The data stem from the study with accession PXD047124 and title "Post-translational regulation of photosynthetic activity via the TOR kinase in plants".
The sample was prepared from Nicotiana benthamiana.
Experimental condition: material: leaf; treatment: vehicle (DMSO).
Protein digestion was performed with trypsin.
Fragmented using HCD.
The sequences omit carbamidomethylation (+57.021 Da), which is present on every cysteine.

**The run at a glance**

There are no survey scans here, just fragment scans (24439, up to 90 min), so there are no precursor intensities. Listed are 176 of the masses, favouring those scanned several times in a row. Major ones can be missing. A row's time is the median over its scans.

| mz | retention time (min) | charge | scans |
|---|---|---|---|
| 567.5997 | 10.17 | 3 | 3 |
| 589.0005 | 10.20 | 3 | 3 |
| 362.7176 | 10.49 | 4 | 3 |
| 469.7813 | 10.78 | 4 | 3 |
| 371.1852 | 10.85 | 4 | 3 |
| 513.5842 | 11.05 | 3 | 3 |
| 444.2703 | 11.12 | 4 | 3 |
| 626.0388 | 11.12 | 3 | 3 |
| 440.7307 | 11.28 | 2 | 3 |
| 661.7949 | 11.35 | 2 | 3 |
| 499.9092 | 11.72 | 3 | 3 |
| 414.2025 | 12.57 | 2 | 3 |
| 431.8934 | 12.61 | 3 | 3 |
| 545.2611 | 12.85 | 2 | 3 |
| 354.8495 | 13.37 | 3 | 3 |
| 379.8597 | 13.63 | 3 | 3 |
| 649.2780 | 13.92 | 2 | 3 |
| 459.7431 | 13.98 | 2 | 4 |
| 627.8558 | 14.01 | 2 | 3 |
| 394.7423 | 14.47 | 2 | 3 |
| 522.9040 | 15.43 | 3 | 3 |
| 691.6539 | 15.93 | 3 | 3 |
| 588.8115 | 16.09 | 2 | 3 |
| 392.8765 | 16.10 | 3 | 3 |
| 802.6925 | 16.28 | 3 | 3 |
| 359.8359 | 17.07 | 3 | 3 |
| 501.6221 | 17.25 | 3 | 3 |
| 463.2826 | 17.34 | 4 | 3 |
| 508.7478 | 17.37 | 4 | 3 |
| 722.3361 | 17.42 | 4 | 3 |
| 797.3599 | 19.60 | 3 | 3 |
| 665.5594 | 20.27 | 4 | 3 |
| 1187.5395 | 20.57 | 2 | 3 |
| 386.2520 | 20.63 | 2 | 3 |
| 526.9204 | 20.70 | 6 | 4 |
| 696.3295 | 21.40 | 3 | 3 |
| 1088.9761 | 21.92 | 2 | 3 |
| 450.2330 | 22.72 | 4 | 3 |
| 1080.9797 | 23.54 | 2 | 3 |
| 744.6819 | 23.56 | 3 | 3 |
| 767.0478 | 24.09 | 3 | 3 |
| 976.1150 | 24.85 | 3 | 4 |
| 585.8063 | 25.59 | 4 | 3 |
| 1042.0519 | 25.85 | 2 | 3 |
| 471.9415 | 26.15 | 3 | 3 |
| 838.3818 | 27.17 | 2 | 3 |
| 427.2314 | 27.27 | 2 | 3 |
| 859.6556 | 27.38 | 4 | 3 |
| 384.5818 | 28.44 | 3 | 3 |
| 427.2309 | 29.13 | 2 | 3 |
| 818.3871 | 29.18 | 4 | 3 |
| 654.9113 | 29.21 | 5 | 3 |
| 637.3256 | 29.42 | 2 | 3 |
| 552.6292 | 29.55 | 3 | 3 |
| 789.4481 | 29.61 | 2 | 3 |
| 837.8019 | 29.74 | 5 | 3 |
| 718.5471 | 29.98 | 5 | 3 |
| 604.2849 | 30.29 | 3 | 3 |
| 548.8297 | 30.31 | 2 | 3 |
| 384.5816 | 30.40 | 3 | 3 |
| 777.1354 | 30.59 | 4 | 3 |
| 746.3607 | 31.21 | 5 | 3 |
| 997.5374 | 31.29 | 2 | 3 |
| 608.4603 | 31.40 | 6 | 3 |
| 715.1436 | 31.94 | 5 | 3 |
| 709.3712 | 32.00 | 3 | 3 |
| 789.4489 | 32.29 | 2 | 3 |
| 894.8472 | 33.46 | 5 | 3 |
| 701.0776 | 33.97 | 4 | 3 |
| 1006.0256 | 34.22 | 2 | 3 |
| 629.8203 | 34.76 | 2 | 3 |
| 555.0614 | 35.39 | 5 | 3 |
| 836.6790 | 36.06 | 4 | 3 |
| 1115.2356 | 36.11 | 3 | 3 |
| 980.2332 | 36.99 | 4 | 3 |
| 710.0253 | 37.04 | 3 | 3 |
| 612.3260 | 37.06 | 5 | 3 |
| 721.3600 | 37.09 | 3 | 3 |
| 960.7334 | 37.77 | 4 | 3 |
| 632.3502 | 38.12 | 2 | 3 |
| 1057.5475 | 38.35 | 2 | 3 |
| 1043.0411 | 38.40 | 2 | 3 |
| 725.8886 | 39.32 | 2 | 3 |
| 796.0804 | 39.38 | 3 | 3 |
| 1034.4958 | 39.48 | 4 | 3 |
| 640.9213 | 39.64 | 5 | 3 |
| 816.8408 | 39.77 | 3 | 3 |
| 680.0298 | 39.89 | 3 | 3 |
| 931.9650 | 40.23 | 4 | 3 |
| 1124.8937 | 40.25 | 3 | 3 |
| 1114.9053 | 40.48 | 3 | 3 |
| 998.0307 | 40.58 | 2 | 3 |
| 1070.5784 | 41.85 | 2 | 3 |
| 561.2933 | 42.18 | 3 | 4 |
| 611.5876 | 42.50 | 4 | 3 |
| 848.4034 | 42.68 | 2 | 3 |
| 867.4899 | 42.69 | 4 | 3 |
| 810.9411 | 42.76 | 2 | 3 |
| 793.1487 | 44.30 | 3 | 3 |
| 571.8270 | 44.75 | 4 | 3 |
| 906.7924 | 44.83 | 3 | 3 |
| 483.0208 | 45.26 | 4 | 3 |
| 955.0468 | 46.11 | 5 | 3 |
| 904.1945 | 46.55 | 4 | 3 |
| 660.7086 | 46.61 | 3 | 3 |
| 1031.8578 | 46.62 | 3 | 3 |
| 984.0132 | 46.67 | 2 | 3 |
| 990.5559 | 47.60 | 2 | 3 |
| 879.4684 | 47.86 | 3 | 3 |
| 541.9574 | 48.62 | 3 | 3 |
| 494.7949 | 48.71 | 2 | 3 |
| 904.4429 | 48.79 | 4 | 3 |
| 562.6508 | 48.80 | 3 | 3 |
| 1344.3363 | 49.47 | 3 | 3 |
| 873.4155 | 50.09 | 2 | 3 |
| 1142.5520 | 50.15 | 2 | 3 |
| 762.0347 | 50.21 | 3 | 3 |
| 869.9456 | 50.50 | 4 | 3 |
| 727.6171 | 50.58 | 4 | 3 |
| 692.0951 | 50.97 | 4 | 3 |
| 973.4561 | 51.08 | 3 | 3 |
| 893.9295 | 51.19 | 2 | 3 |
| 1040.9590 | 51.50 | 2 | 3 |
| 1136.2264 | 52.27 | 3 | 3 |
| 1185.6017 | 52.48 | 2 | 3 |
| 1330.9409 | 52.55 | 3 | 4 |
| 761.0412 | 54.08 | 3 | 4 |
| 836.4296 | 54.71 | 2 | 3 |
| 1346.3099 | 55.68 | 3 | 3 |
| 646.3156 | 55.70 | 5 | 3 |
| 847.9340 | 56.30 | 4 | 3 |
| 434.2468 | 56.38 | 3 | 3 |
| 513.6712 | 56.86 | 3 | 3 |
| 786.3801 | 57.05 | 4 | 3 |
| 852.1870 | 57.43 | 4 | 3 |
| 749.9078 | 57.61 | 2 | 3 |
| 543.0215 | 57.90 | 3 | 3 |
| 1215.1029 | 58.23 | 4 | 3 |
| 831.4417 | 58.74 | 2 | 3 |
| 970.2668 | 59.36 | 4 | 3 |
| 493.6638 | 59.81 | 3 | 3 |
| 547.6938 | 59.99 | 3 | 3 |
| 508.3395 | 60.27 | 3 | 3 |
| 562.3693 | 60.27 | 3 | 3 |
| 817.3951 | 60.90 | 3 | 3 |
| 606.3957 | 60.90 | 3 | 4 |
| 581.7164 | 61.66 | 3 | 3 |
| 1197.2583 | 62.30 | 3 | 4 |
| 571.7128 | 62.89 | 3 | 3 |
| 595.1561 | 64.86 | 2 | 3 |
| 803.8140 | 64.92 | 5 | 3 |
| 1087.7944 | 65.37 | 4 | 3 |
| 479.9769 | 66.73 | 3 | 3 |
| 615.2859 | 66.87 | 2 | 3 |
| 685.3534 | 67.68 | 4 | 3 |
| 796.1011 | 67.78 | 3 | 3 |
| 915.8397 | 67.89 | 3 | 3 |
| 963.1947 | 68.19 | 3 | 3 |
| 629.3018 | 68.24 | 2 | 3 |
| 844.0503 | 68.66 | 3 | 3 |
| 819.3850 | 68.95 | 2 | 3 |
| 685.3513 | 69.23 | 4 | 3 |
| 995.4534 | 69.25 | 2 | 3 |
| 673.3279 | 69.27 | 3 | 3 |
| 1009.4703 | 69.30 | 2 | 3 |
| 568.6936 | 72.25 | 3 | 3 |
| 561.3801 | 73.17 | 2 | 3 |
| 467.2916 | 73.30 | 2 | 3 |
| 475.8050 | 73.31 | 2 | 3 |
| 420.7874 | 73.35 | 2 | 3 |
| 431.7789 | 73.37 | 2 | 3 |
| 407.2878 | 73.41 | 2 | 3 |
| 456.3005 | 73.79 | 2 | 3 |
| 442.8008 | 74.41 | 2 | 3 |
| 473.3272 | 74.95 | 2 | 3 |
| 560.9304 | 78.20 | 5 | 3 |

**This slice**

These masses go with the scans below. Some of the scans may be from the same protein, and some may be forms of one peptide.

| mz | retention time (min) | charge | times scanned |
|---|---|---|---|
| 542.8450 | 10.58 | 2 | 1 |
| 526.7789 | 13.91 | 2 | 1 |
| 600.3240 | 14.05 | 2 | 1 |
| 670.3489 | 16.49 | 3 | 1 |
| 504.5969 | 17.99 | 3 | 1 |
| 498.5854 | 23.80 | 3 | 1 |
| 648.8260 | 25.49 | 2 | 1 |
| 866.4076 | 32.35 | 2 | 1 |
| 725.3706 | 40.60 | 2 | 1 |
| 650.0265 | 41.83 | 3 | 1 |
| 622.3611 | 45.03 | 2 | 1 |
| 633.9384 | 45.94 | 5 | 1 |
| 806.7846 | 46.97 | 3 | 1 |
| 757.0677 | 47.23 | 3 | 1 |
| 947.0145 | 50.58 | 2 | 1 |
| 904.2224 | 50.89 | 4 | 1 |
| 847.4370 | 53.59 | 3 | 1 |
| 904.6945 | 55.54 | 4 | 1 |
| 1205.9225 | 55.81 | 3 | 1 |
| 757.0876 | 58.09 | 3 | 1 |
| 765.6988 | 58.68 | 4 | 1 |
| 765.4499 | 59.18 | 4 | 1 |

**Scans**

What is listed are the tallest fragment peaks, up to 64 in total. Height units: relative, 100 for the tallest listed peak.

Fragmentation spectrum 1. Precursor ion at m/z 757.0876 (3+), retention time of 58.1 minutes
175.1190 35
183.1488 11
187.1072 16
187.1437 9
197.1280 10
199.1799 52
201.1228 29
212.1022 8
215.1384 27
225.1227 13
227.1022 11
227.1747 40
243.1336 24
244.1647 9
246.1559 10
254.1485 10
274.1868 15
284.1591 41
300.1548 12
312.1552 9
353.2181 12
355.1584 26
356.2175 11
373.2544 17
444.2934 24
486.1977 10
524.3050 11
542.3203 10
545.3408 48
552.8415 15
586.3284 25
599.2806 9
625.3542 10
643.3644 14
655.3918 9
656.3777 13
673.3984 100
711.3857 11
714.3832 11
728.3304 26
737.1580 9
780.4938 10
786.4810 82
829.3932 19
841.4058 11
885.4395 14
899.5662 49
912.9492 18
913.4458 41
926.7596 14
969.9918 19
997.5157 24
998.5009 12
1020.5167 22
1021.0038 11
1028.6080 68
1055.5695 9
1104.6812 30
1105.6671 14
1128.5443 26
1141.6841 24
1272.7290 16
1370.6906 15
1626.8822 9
Matches:
1) ILESVTPEQMLEILQTAVVR, probability 99%
Peak identities:
175.1190,y1
274.1868,y2
373.2544,y3
444.2934,y4
545.3408,y5
673.3984,y6
786.4810,y7
899.5662,y8
1028.6080,y9
1141.6841,y10
1272.7290,y11
1626.8822,y14
227.1747,b2
356.2175,b3
542.3203,b5
643.3644,b6
997.5157,b9
1370.6906,b12
655.3918,y6-H2O
656.3777,y6-NH3
524.3050,b5-H2O
625.3542,b6-H2O
199.1799,a2
187.1072,SV internal
201.1228,VT internal
215.1384,LE-CO internal
225.1227,LE-H2O internal
227.1022,PE internal
243.1336,LE internal
355.1584,PEQ internal
486.1977,PEQM internal
599.2806,PEQML internal
728.3304,PEQMLE internal

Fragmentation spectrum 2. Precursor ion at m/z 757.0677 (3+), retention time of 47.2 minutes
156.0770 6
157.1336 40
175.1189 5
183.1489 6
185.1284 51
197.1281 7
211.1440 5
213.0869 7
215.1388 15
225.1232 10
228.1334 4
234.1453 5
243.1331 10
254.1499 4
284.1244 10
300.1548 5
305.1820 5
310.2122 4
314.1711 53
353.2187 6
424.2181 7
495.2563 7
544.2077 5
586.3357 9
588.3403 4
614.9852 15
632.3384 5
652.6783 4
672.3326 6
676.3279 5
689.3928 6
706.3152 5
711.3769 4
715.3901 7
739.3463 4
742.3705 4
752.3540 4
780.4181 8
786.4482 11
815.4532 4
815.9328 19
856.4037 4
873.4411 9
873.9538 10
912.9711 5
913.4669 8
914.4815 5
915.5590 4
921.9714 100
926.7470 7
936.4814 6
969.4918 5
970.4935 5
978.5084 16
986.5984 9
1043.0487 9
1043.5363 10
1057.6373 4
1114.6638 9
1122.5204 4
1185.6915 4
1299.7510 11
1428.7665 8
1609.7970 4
Matches:
1) AIELPDAMENAGAALIREVASK, probability 99%
Peak identities:
234.1453,y2
305.1820,y3
689.3928,y6
915.5590,y8
986.5984,y9
1057.6373,y10
1114.6638,y11
1185.6915,y12
1299.7510,y13
1428.7665,y14
780.4181,y15^2+
815.9328,y16^2+
873.4411,y17^2+
921.9714,y18^2+
978.5084,y19^2+
652.6783,y19^3+
1043.0487,y20^2+
185.1284,b2
314.1711,b3
912.9711,y18-H2O^2+
913.4669,y18-NH3^2+
157.1336,a2
183.1489,LP-CO internal
211.1440,LP internal
213.0869,PD internal
215.1388,IE-CO internal
225.1232,IE-H2O internal
243.1331,IE internal
284.1244,PDA internal
300.1548,EVA internal
544.2077,PDAME internal

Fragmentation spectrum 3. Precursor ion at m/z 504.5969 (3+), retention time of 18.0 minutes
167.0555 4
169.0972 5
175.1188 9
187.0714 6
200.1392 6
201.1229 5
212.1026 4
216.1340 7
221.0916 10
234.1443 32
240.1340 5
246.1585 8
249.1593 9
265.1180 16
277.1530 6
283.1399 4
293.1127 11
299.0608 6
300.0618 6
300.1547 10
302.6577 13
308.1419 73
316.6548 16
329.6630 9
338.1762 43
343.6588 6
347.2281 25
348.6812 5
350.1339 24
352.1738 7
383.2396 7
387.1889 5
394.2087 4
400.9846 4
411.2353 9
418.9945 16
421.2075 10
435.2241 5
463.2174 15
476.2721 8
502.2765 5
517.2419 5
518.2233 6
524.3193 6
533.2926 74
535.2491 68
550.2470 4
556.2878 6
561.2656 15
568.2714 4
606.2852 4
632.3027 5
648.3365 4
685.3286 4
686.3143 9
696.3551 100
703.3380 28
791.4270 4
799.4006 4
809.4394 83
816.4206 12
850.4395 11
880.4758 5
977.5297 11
Matches:
1) YEKNPALYGELSK, probability 99%
Peak identities:
234.1443,y2
347.2281,y3
476.2721,y4
533.2926,y5
696.3551,y6
348.6812,y6^2+
809.4394,y7
880.4758,y8
977.5297,y9
293.1127,b2
421.2075,b3
535.2491,b4
632.3027,b5
316.6548,b5^2+
703.3380,b6
352.1738,b6^2+
816.4206,b7
216.1340,y2-H2O
791.4270,y7-H2O
517.2419,b4-H2O
518.2233,b4-NH3
308.1419,b5-NH3^2+
685.3286,b6-H2O
686.3143,b6-NH3
343.6588,b6-NH3^2+
799.4006,b7-NH3
265.1180,a2
169.0972,PA internal
187.0714,GE internal
201.1229,LS internal
212.1026,NP internal
221.0916,YG internal
249.1593,LY-CO internal
277.1530,LY internal
283.1399,NPA internal
300.1547,GEL internal
350.1339,YGE internal
387.1889,GELS internal
411.2353,KNPA internal
463.2174,LYGE internal

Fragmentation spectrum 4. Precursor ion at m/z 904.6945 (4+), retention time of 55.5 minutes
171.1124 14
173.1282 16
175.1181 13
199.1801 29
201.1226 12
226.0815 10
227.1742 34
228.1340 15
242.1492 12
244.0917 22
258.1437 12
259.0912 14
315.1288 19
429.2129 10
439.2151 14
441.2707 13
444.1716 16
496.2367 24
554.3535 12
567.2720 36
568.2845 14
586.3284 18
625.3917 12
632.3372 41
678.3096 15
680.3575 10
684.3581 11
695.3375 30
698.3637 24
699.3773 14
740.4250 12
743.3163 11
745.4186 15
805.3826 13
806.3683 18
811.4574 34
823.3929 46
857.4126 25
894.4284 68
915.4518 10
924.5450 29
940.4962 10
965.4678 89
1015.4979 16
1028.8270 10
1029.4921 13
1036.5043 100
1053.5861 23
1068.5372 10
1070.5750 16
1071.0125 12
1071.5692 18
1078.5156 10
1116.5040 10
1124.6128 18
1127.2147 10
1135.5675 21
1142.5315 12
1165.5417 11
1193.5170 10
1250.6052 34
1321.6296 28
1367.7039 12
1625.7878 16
Matches:
1) ILLDVADALEANEEEILAENEADVAAAQQAGYEK, probability 99%
Peak identities:
439.2151,y3
496.2367,y4
567.2720,y5
695.3375,y6
823.3929,y7
894.4284,y8
965.4678,y9
1036.5043,y10
1135.5675,y11
568.2845,y11^2+
1250.6052,y12
1321.6296,y13
227.1742,b2
554.3535,b5
625.3917,b6
740.4250,b7
811.4574,b8
924.5450,b9
1053.5861,b10
1124.6128,b11
1367.7039,b13
1625.7878,b15
258.1437,y2-H2O
678.3096,y6-NH3
805.3826,y7-H2O
806.3683,y7-NH3
1116.5040,y21-NH3^2+
199.1801,a2
171.1124,VA internal
226.0815,NE-H2O internal
242.1492,VAA internal
244.0917,NE internal
259.0912,EE internal
315.1288,EAN internal
441.2707,LLDV internal
444.1716,EANE internal

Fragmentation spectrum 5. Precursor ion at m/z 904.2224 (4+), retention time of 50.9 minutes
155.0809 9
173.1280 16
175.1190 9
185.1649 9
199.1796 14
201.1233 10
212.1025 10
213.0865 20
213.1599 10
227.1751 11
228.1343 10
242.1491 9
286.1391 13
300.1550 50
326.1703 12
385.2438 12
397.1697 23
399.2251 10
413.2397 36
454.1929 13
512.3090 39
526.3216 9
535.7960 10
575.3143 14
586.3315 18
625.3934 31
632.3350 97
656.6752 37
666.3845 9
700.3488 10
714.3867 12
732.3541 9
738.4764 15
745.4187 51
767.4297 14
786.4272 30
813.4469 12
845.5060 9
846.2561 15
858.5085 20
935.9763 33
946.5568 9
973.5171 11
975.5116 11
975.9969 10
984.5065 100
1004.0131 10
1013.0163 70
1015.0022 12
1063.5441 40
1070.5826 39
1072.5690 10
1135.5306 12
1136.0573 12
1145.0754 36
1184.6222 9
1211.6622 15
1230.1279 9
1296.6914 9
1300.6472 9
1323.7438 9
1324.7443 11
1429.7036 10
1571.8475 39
Matches:
1) ADLLVLLSDVDGLYTGPPSDPQSELIHTYVKEK isolated at M+1, probability 90%
Peak identities:
666.3845,y5
767.4297,y6
1571.8475,y13
786.4272,y13^2+
935.9763,y16^2+
984.5065,y17^2+
656.6752,y17^3+
1013.0163,y18^2+
1063.5441,y19^2+
1145.0754,y20^2+
1230.1279,y22^2+
300.1550,b3
413.2397,b4
512.3090,b5
625.3934,b6
738.4764,b7
1211.6622,b12
1324.7443,b13
975.5116,y17-H2O^2+
975.9969,y17-NH3^2+
1004.0131,y18-H2O^2+
1429.7036,y26-NH3^2+
385.2438,a4
155.0809,GP internal
173.1280,LS-CO internal
185.1649,LV-CO internal
199.1796,LL-CO internal
201.1233,LS internal
213.0865,DP internal
213.1599,LV internal
227.1751,LL internal
286.1391,DGL internal
397.1697,PPSD internal

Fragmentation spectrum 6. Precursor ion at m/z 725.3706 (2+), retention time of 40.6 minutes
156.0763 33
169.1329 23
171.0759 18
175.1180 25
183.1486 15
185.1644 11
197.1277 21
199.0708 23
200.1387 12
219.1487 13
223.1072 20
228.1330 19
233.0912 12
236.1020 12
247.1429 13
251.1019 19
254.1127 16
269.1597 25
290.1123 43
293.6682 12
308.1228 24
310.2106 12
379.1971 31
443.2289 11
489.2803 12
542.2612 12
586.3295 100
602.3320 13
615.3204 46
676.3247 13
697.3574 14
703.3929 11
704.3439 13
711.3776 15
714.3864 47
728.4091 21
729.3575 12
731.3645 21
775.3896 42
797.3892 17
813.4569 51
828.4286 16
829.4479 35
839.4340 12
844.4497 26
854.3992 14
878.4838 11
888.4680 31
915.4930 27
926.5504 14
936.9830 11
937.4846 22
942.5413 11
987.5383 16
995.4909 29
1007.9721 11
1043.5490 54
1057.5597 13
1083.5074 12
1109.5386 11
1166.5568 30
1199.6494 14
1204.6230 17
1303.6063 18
Matches:
1) YSGVGAAIEYAVLH, probability 99%
Peak identities:
156.0763,y1
269.1597,y2
602.3320,y5
731.3645,y6
844.4497,y7
915.4930,y8
1043.5490,y10
1199.6494,y12
251.1019,b2
308.1228,b3
233.0912,b2-H2O
290.1123,b3-H2O
223.1072,a2
228.1330,VGA internal

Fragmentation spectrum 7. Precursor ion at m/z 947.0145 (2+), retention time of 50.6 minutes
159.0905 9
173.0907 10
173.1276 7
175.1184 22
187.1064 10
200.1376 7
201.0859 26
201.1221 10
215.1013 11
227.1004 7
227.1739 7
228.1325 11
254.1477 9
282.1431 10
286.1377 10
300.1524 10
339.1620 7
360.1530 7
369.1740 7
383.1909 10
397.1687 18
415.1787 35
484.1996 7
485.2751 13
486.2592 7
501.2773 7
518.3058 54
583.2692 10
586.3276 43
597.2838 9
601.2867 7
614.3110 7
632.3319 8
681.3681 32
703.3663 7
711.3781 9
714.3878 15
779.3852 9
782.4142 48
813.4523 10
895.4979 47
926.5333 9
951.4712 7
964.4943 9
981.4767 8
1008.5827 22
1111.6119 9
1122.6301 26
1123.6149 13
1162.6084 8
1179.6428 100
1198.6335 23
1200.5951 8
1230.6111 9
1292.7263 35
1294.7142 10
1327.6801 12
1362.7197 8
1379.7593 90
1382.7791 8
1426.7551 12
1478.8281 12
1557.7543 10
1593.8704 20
Matches:
1) EAVN[Deamidated]VSLGNLLTYPFVR, probability 99%
Peak identities:
175.1184,y1
518.3058,y4
681.3681,y5
782.4142,y6
895.4979,y7
1008.5827,y8
1122.6301,y9
1179.6428,y10
1292.7263,y11
1379.7593,y12
1478.8281,y13
1593.8704,y14
201.0859,b2
300.1524,b3
415.1787,b4
601.2867,b6
501.2773,y4-NH3
1162.6084,y10-NH3
1362.7197,y12-NH3
282.1431,b3-H2O
397.1687,b4-H2O
583.2692,b6-H2O
981.4767,b10-NH3
173.0907,a2
173.1276,SL-CO internal
187.1064,VS internal
200.1376,NL-CO internal
201.1221,SL internal
215.1013,VN[Deamidated] internal
227.1739,LL internal
228.1325,NL internal
286.1377,AVN[Deamidated] internal

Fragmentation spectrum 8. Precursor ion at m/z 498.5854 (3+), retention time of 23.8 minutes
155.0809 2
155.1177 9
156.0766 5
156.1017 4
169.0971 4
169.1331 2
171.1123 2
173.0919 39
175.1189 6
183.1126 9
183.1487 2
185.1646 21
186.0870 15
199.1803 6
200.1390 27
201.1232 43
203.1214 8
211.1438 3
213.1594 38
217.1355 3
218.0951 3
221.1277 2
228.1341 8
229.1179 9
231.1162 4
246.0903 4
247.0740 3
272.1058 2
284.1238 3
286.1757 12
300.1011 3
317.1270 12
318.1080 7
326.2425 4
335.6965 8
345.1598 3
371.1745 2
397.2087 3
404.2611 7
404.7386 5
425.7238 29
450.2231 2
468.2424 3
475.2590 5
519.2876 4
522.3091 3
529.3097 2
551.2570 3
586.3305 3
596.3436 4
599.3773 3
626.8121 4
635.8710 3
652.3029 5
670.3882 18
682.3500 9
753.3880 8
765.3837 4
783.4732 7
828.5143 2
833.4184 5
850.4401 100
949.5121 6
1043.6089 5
Matches:
1) NIAN[Deamidated]MVPAYDKTR, probability 55%
2) N[Deamidated]IANMVPAYDKTR, probability 40%
Same sequence; the site is what is uncertain.
Peak identities for the leading candidate:
175.1189,y1
404.2611,y3
519.2876,y4
682.3500,y5
753.3880,y6
850.4401,y7
425.7238,y7^2+
949.5121,y8
475.2590,y8^2+
228.1341,b2
833.4184,y7-NH3
200.1390,a2

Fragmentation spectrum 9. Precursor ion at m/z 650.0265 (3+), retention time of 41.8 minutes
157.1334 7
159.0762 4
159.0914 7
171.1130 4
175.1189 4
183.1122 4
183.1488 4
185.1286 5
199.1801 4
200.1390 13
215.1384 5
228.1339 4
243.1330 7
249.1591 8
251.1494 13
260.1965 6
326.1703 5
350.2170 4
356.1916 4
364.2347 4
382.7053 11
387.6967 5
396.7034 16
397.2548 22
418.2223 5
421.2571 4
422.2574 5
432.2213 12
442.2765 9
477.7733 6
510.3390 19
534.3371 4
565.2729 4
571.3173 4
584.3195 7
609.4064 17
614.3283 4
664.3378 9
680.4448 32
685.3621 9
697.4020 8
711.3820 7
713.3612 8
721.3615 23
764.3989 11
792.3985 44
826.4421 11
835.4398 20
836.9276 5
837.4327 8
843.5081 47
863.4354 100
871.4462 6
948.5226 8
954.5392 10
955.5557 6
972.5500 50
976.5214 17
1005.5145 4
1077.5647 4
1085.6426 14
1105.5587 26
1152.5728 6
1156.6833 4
Matches:
1) TRYSGVGAAIEYAVLHLK, probability 99%
Peak identities:
260.1965,y2
397.2548,y3
510.3390,y4
609.4064,y5
680.4448,y6
843.5081,y7
422.2574,y7^2+
972.5500,y8
1085.6426,y9
565.2729,b5
664.3378,b6
721.3615,b7
792.3985,b8
396.7034,b8^2+
863.4354,b9
432.2213,b9^2+
976.5214,b10
1105.5587,b11
954.5392,y8-H2O
477.7733,y8-H2O^2+
387.6967,b8-H2O^2+
764.3989,a8
835.4398,a9
948.5226,a10
1077.5647,a11
157.1334,AI-CO internal
171.1130,AV internal
185.1286,AI internal
215.1384,IE-CO internal
228.1339,VGA internal
243.1330,IE internal
251.1494,LH internal
350.2170,VLH internal
364.2347,LHL internal
421.2571,AVLH internal

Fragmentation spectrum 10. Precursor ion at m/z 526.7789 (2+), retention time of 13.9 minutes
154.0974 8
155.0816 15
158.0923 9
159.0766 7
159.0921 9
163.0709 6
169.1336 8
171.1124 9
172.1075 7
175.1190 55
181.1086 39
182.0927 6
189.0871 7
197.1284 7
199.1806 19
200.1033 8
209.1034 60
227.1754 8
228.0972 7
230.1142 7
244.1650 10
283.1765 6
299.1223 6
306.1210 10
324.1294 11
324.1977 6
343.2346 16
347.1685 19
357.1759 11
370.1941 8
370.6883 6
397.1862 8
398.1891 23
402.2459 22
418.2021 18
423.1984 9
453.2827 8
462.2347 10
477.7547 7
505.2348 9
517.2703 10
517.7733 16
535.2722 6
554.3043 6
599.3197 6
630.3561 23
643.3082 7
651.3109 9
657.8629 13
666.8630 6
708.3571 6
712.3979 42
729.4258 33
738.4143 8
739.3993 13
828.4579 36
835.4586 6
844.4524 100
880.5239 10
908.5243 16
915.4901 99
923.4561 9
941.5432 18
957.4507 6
Matches:
1) HADVLDQVR, probability 99%
Peak identities:
175.1190,y1
402.2459,y3
517.2703,y4
630.3561,y5
729.4258,y6
844.4524,y7
915.4901,y8
209.1034,b2
324.1294,b3
423.1984,b4
651.3109,b6
158.0923,y1-NH3
712.3979,y6-NH3
306.1210,b3-H2O
181.1086,a2
517.7733,parent-H2O^2+
357.1759,LDQ internal

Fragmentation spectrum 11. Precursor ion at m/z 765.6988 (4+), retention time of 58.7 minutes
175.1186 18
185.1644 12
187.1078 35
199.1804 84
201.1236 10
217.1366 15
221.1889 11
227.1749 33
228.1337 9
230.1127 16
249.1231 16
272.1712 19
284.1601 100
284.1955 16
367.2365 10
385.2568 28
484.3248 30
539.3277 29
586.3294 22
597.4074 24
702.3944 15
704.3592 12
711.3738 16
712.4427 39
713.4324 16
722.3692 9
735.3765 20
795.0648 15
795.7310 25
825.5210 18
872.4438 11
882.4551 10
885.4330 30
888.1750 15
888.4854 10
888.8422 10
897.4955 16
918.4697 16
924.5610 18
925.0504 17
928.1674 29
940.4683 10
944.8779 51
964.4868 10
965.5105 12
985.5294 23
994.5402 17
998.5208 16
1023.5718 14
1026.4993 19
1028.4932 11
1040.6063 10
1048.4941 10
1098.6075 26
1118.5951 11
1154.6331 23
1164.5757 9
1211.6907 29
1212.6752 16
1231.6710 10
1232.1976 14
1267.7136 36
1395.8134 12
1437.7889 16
Matches:
1) LIGLVTSREEIPELLKLDDVIDLVIPR isolated at M+1, probability 99%
Peak identities:
175.1186,y1
272.1712,y2
385.2568,y3
484.3248,y4
712.4427,y6
825.5210,y7
1154.6331,y10
1267.7136,y11
1395.8134,y12
924.5610,y16^2+
888.1750,y23^3+
944.8779,y25^3+
227.1749,b2
284.1955,b3
597.4074,b6
1098.6075,b10
1211.6907,b11
1437.7889,b13
1231.6710,b22^2+
199.1804,a2
201.1236,VT internal

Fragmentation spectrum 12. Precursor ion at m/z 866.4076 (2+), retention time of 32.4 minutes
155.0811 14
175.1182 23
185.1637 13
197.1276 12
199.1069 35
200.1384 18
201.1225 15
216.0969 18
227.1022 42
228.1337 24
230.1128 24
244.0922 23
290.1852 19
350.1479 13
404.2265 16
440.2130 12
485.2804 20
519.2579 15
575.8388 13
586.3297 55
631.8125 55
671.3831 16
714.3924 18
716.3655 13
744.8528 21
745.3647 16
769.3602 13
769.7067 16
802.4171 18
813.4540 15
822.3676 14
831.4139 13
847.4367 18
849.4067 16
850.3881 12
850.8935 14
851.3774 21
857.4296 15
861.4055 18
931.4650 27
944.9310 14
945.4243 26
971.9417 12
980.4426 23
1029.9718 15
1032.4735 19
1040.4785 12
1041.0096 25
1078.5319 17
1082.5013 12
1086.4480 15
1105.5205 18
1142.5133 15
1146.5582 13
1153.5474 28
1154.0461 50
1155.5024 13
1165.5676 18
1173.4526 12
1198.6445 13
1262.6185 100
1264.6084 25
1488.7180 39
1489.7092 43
Matches:
1) NEPEPSFEMLTNPAR, probability 99%
Peak identities:
175.1182,y1
671.3831,y6
802.4171,y7
931.4650,y8
1078.5319,y9
1165.5676,y10
1262.6185,y11
631.8125,y11^2+
1488.7180,y13
744.8528,y13^2+
244.0922,b2
216.0969,a2
1489.7092,y13 M+1

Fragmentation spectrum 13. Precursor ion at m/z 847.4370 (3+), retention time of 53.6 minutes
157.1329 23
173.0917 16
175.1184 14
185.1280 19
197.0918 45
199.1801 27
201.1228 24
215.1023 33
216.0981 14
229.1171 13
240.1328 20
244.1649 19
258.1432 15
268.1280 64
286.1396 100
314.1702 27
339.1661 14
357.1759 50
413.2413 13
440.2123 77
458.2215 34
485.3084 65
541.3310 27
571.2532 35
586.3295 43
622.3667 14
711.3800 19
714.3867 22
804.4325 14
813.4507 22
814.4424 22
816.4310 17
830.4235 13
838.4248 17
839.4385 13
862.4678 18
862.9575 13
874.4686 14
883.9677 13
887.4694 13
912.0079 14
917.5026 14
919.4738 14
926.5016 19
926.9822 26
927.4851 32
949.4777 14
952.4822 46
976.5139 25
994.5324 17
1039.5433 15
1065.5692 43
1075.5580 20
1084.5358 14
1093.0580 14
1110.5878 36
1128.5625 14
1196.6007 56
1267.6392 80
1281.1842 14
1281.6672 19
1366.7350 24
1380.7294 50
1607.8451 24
Matches:
1) [Acetyl]-ATAATMVSSAGGLLAMLNESHPQLK, probability 99%
Peak identities:
485.3084,y4
622.3667,y5
952.4822,y8
1065.5692,y9
1196.6007,y10
1267.6392,y11
1380.7294,y12
1607.8451,y15
804.4325,y15^2+
926.9822,y18^2+
976.5139,y19^2+
215.1023,b2
286.1396,b3
357.1759,b4
458.2215,b5
874.4686,y17-H2O^2+
197.0918,b2-H2O
268.1280,b3-H2O
339.1661,b4-H2O
440.2123,b5-H2O
571.2532,b6-H2O
258.1432,a3
157.1329,LA-CO internal
173.0917,TA internal
185.1280,LA internal
216.0981,SAG internal
927.4851,y18^2+ M+1

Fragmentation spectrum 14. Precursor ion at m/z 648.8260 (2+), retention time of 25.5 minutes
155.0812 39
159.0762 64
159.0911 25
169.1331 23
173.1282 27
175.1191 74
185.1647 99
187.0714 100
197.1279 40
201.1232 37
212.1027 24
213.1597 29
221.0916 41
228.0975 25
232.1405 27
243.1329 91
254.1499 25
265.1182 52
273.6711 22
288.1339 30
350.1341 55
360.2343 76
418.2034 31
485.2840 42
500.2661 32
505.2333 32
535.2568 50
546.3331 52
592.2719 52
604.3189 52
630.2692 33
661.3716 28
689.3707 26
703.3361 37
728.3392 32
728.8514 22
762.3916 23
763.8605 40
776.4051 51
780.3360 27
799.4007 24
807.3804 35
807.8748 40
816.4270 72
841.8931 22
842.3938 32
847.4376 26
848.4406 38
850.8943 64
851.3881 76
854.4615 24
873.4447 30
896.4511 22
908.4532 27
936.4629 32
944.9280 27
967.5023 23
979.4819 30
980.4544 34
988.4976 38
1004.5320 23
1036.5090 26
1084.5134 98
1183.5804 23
Against scan 3, this peptide measures about 215.13 Da lighter. Shared peaks include scan 3's b4, b6 and b7. Moved by the same mass: scan 3's y9 to 762.3916 (y7 here).
Matches:
1) YEKNPALYGEL, probability 99%
Peak identities:
762.3916,y7
1004.5320,y9
535.2568,b4
703.3361,b6
816.4270,b7
979.4819,b8
1036.5090,b9
243.1329,y2-H2O
799.4007,b7-NH3
265.1182,a2

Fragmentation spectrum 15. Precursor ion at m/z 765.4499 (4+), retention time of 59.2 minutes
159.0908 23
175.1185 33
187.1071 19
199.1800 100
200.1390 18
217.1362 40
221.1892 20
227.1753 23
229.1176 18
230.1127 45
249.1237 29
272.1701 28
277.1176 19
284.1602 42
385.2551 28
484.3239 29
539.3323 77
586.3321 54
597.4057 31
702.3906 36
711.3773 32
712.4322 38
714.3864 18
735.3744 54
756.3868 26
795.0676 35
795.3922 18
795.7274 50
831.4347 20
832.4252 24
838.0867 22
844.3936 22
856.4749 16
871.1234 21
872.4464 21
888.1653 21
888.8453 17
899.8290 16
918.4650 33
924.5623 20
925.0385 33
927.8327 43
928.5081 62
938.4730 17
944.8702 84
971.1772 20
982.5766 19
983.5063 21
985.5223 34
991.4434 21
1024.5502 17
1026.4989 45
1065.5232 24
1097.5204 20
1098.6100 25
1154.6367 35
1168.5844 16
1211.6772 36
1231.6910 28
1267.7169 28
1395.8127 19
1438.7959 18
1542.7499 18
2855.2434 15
Matches:
1) LIGLVTSREEIPELLKLDDVIDLVIPR, probability 99%
Peak identities:
175.1185,y1
272.1701,y2
385.2551,y3
484.3239,y4
712.4322,y6
1154.6367,y10
1267.7169,y11
1395.8127,y12
888.1653,y23^3+
944.8702,y25^3+
982.5766,y26^3+
227.1753,b2
1098.6100,b10
1211.6772,b11
1231.6910,b22^2+
199.1800,a2

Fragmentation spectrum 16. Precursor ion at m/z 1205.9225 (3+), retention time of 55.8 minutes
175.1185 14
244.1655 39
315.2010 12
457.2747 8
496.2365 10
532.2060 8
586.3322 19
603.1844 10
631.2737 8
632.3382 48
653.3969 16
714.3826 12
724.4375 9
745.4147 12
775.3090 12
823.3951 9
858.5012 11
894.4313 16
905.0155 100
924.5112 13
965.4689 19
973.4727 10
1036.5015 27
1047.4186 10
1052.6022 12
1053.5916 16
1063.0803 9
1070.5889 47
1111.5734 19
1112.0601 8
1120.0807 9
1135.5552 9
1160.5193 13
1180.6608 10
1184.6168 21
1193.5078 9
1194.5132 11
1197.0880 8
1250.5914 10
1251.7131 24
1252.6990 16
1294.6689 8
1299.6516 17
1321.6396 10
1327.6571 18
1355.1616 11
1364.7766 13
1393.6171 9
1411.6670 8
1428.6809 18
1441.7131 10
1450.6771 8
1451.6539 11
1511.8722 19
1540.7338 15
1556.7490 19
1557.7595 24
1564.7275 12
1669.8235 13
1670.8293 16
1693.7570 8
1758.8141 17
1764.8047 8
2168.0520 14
The same neutral mass as scan 4, in a different charge state and at about the same time. Shared peaks include scan 4's y4, y7, y8, y9, y10, y11, y12 and y13.
Matches:
1) ILLDVADALEANEEEILAENEADVAAAQQAGYEK, probability 90%
Peak identities:
496.2365,y4
823.3951,y7
894.4313,y8
965.4689,y9
1036.5015,y10
1135.5552,y11
1250.5914,y12
1321.6396,y13
1450.6771,y14
1564.7275,y15
1693.7570,y16
1764.8047,y17
1053.5916,b10

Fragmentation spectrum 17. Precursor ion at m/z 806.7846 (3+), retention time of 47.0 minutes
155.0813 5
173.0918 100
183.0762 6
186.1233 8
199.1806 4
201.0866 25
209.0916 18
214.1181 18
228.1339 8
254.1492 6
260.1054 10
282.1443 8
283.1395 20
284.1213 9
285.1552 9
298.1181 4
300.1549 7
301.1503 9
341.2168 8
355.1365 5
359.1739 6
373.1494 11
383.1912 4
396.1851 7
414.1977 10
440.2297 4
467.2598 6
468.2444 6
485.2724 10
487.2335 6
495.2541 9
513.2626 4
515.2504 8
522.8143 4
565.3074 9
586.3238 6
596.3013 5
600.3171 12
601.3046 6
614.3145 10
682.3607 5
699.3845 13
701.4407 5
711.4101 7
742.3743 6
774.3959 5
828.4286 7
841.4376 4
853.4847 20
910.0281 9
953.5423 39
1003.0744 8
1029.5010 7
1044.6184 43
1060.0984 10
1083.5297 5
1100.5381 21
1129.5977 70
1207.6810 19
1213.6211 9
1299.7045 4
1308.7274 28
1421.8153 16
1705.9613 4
Matches:
1) EAVNVSLGNLLTYPFVREGLVK, probability 99%
Peak identities:
1044.6184,y9
522.8143,y9^2+
1207.6810,y10
1308.7274,y11
1421.8153,y12
711.4101,y12^2+
1705.9613,y15
853.4847,y15^2+
910.0281,y16^2+
953.5423,y17^2+
1003.0744,y18^2+
1060.0984,y19^2+
201.0866,b2
300.1549,b3
414.1977,b4
513.2626,b5
183.0762,b2-H2O
282.1443,b3-H2O
396.1851,b4-H2O
495.2541,b5-H2O
173.0918,a2
485.2724,a5
186.1233,VN-CO internal
214.1181,VN internal
228.1339,NL internal
283.1395,NVS-H2O internal
285.1552,AVN internal
301.1503,NVS internal
341.2168,NLL internal

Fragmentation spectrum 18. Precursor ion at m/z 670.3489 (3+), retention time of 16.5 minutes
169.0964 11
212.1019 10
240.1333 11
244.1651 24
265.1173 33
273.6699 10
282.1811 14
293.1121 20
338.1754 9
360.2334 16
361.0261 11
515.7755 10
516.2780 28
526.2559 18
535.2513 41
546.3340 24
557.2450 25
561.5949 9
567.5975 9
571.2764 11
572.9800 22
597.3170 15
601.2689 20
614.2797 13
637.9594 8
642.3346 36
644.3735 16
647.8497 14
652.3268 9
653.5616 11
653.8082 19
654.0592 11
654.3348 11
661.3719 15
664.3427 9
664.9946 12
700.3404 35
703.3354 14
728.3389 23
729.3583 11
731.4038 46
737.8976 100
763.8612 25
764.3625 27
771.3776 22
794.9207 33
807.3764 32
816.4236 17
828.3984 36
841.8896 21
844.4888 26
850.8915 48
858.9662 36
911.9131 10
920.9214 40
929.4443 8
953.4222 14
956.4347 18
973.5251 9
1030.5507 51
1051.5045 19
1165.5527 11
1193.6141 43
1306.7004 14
Against scan 3, the neutral mass is about 497.26 Da heavier. The peaks in common include that scan's b2, b4, b6 and b7. Shifted by that mass: scan 3's y2 to 731.4038 (y7 here), y3 to 844.4888 (y8 here), y4 to 973.5251 (y9 here), y5 to 1030.5507 (y10 here), y6 to 1193.6141 (y11 here).
Matches:
1) YEKNPALYGELSKGQSPK, probability 99%
Peak identities:
244.1651,y2
516.2780,y5
644.3735,y6
731.4038,y7
844.4888,y8
973.5251,y9
1030.5507,y10
515.7755,y10^2+
1193.6141,y11
597.3170,y11^2+
1306.7004,y12
737.8976,y14^2+
794.9207,y15^2+
858.9662,y16^2+
572.9800,y16^3+
293.1121,b2
535.2513,b4
703.3354,b6
816.4236,b7
1165.5527,b10
265.1173,a2
664.3427,parent-H2O^3+
169.0964,PA internal
212.1019,NP internal
282.1811,PAL internal

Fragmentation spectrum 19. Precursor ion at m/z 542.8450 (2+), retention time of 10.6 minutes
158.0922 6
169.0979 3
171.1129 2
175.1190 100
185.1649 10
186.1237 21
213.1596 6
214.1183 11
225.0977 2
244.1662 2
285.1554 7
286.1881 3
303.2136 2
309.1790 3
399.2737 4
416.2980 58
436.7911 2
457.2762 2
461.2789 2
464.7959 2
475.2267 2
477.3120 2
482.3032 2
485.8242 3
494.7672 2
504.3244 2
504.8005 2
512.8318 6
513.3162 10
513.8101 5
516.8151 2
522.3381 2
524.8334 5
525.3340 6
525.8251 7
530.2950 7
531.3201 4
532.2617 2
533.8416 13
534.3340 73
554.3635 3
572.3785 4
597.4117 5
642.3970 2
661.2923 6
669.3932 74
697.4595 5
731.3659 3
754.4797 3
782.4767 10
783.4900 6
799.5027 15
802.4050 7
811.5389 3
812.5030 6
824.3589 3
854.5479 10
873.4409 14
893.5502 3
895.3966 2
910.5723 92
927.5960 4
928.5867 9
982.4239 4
Matches: unidentified

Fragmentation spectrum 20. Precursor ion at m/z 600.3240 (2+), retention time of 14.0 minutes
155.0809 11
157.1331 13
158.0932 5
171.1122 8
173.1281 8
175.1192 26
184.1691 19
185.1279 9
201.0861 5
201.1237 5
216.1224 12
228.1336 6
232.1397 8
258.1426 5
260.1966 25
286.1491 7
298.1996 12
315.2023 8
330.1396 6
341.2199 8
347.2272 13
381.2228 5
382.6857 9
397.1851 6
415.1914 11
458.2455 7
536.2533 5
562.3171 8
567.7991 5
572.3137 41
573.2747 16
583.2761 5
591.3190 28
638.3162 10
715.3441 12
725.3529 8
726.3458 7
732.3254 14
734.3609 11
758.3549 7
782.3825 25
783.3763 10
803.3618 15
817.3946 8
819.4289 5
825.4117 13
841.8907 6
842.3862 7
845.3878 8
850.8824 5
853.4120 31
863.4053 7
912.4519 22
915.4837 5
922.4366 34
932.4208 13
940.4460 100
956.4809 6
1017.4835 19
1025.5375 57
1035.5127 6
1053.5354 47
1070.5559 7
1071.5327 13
Matches:
1) [Gln->pyro-Glu]-QLRQESGASIK, probability 99%
Peak identities:
260.1966,y2
347.2272,y3
562.3171,y6
819.4289,y8
381.2228,b3
638.3162,b5
725.3529,b6
782.3825,b7
853.4120,b8
940.4460,b9
1053.5354,b10
382.6857,b7-H2O^2+
922.4366,b9-H2O
1035.5127,b10-H2O
912.4519,a9
1025.5375,a10
591.3190,parent-H2O^2+

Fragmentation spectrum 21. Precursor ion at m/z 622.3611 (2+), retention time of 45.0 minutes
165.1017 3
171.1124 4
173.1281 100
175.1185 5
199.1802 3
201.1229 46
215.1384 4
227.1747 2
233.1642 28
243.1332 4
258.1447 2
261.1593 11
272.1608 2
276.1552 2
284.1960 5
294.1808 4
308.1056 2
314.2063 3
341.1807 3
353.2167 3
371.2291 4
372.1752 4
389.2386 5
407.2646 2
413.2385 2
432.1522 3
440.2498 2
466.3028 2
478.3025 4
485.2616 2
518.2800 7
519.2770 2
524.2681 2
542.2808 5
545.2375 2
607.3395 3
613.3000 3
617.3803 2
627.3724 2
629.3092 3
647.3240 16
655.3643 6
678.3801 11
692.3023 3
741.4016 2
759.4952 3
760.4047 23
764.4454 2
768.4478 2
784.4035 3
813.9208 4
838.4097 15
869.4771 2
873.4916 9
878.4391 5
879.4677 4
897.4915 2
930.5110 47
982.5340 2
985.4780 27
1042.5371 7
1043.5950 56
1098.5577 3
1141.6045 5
Matches:
1) TVLGLIEELEK, probability 99%
Peak identities:
276.1552,y2
389.2386,y3
518.2800,y4
647.3240,y5
760.4047,y6
873.4916,y7
930.5110,y8
1043.5950,y9
201.1229,b2
314.2063,b3
371.2291,b4
258.1447,y2-H2O
629.3092,y5-H2O
353.2167,b4-H2O
466.3028,b5-H2O
173.1281,a2
171.1124,LG internal
199.1802,LI-CO internal
215.1384,IE-CO internal
227.1747,LI internal
243.1332,IE internal
284.1960,LGL internal
372.1752,IEE internal
413.2385,GLIE internal
485.2616,LIEE internal

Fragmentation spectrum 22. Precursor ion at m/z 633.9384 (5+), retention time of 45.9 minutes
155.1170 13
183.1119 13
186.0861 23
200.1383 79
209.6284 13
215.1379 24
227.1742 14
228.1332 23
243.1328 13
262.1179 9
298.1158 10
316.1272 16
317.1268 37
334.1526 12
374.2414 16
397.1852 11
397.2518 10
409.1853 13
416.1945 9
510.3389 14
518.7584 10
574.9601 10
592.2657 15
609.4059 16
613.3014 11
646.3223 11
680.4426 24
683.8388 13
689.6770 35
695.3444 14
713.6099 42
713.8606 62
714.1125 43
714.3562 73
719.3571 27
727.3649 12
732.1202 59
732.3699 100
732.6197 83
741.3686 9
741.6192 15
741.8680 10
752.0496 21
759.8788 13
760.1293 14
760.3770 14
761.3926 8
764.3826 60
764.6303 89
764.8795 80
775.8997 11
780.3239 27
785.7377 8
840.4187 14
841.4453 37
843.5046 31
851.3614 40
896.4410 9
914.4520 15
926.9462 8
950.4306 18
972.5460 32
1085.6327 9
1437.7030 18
Matches:
1) NIANMVPAYDKTRYSGVGAAIEYAVLHLK isolated at M+1, probability 85%
Peak identities:
397.2518,y3
510.3389,y4
609.4059,y5
680.4426,y6
843.5046,y7
972.5460,y8
1085.6327,y9
841.4453,y23^3+
228.1332,b2
200.1383,a2

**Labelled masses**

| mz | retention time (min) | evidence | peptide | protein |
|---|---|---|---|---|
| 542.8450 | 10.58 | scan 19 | unknown | - |
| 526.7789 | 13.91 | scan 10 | HADVLDQVR | UBP1-associated protein 2C-like (A0A1U7UVX8) |
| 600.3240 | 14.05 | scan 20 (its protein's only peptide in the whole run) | [Gln->pyro-Glu]-QLRQESGASIK | KH domain-containing protein At4g18375 (A0A1U7VG98) (rests on one peptide) |
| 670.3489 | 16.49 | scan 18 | YEKNPALYGELSKGQSPK | Carbonic anhydrase, chloroplastic (P27141) |
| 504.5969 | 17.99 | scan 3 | YEKNPALYGELSK | Carbonic anhydrase, chloroplastic (P27141) |
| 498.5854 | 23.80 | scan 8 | NIAN[Deamidated]MVPAYDKTR (site uncertain) | Carbonic anhydrase, chloroplastic (P27141) |
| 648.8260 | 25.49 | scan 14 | YEKNPALYGEL | Carbonic anhydrase, chloroplastic (P27141) |
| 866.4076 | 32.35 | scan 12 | NEPEPSFEMLTNPAR | 26S proteasome non-ATPase regulatory subunit 1 homolog (A0A1U7VI00) |
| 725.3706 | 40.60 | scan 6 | YSGVGAAIEYAVLH | Carbonic anhydrase, chloroplastic (P27141) |
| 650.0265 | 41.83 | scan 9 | TRYSGVGAAIEYAVLHLK | Carbonic anhydrase, chloroplastic (P27141) |
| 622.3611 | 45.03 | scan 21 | TVLGLIEELEK | RuBisCO large subunit-binding protein subunit alpha (A0A1S4D7A4) |
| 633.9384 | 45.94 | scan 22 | NIANMVPAYDKTRYSGVGAAIEYAVLHLK isolated at M+1 | Carbonic anhydrase, chloroplastic (P27141) |
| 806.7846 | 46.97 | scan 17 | EAVNVSLGNLLTYPFVREGLVK | Carbonic anhydrase, chloroplastic (P27141) |
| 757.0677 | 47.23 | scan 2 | AIELPDAMENAGAALIREVASK | RuBisCO large subunit-binding protein subunit alpha (A0A1S4D7A4) |
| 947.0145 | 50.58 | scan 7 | EAVN[Deamidated]VSLGNLLTYPFVR | Carbonic anhydrase, chloroplastic (P27141) |
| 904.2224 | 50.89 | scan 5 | ADLLVLLSDVDGLYTGPPSDPQSELIHTYVKEK isolated at M+1 | Delta-1-pyrroline-5-carboxylate synthase (A0A1S4AGF4) |
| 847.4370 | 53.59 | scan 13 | [Acetyl]-ATAATMVSSAGGLLAMLNESHPQLK | 26S proteasome non-ATPase regulatory subunit 1 homolog (A0A1U7VI00) |
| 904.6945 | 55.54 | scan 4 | ILLDVADALEANEEEILAENEADVAAAQQAGYEK | Delta-1-pyrroline-5-carboxylate synthase (A0A1S4AGF4) |
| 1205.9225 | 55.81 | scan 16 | ILLDVADALEANEEEILAENEADVAAAQQAGYEK | Delta-1-pyrroline-5-carboxylate synthase (A0A1S4AGF4) |
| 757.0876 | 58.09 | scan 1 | ILESVTPEQMLEILQTAVVR | UBP1-associated protein 2C-like (A0A1U7UVX8) |
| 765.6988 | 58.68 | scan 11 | LIGLVTSREEIPELLKLDDVIDLVIPR isolated at M+1 | Delta-1-pyrroline-5-carboxylate synthase (A0A1S4AGF4) |
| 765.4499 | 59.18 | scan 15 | LIGLVTSREEIPELLKLDDVIDLVIPR | Delta-1-pyrroline-5-carboxylate synthase (A0A1S4AGF4) |

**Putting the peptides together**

- Scans 1 and 10: 2 peptides of UBP1-associated protein 2C-like (LOC104212589, A0A1U7UVX8, Nicotiana sylvestris). These scans cover residues 32-60 of its 454 residues.
- Scans 2 and 21: 2 peptides of RuBisCO large subunit-binding protein subunit alpha (LOC107826800, A0A1S4D7A4, Nicotiana tabacum). These scans cover residues 106-127 and 170-180 of its 589 residues.
- Scans 3, 6, 7, 8, 9, 14, 17, 18 and 22: 9 peptides of Carbonic anhydrase, chloroplastic (P27141, Nicotiana tabacum). These scans cover residues 129-146, 175-203 and 268-289 of its 321 residues.
- Scans 4, 5, 11, 15 and 16: 3 peptides of Delta-1-pyrroline-5-carboxylate synthase (LOC107797411, A0A1S4AGF4, Nicotiana tabacum). These scans cover residues 193-225, 324-357 and 468-494 of its 721 residues.
- Scans 12 and 13: 2 peptides of 26S proteasome non-ATPase regulatory subunit 1 homolog (LOC104216223, A0A1U7VI00, Nicotiana sylvestris). These scans cover residues 2-26 and 898-912 of its 996 residues.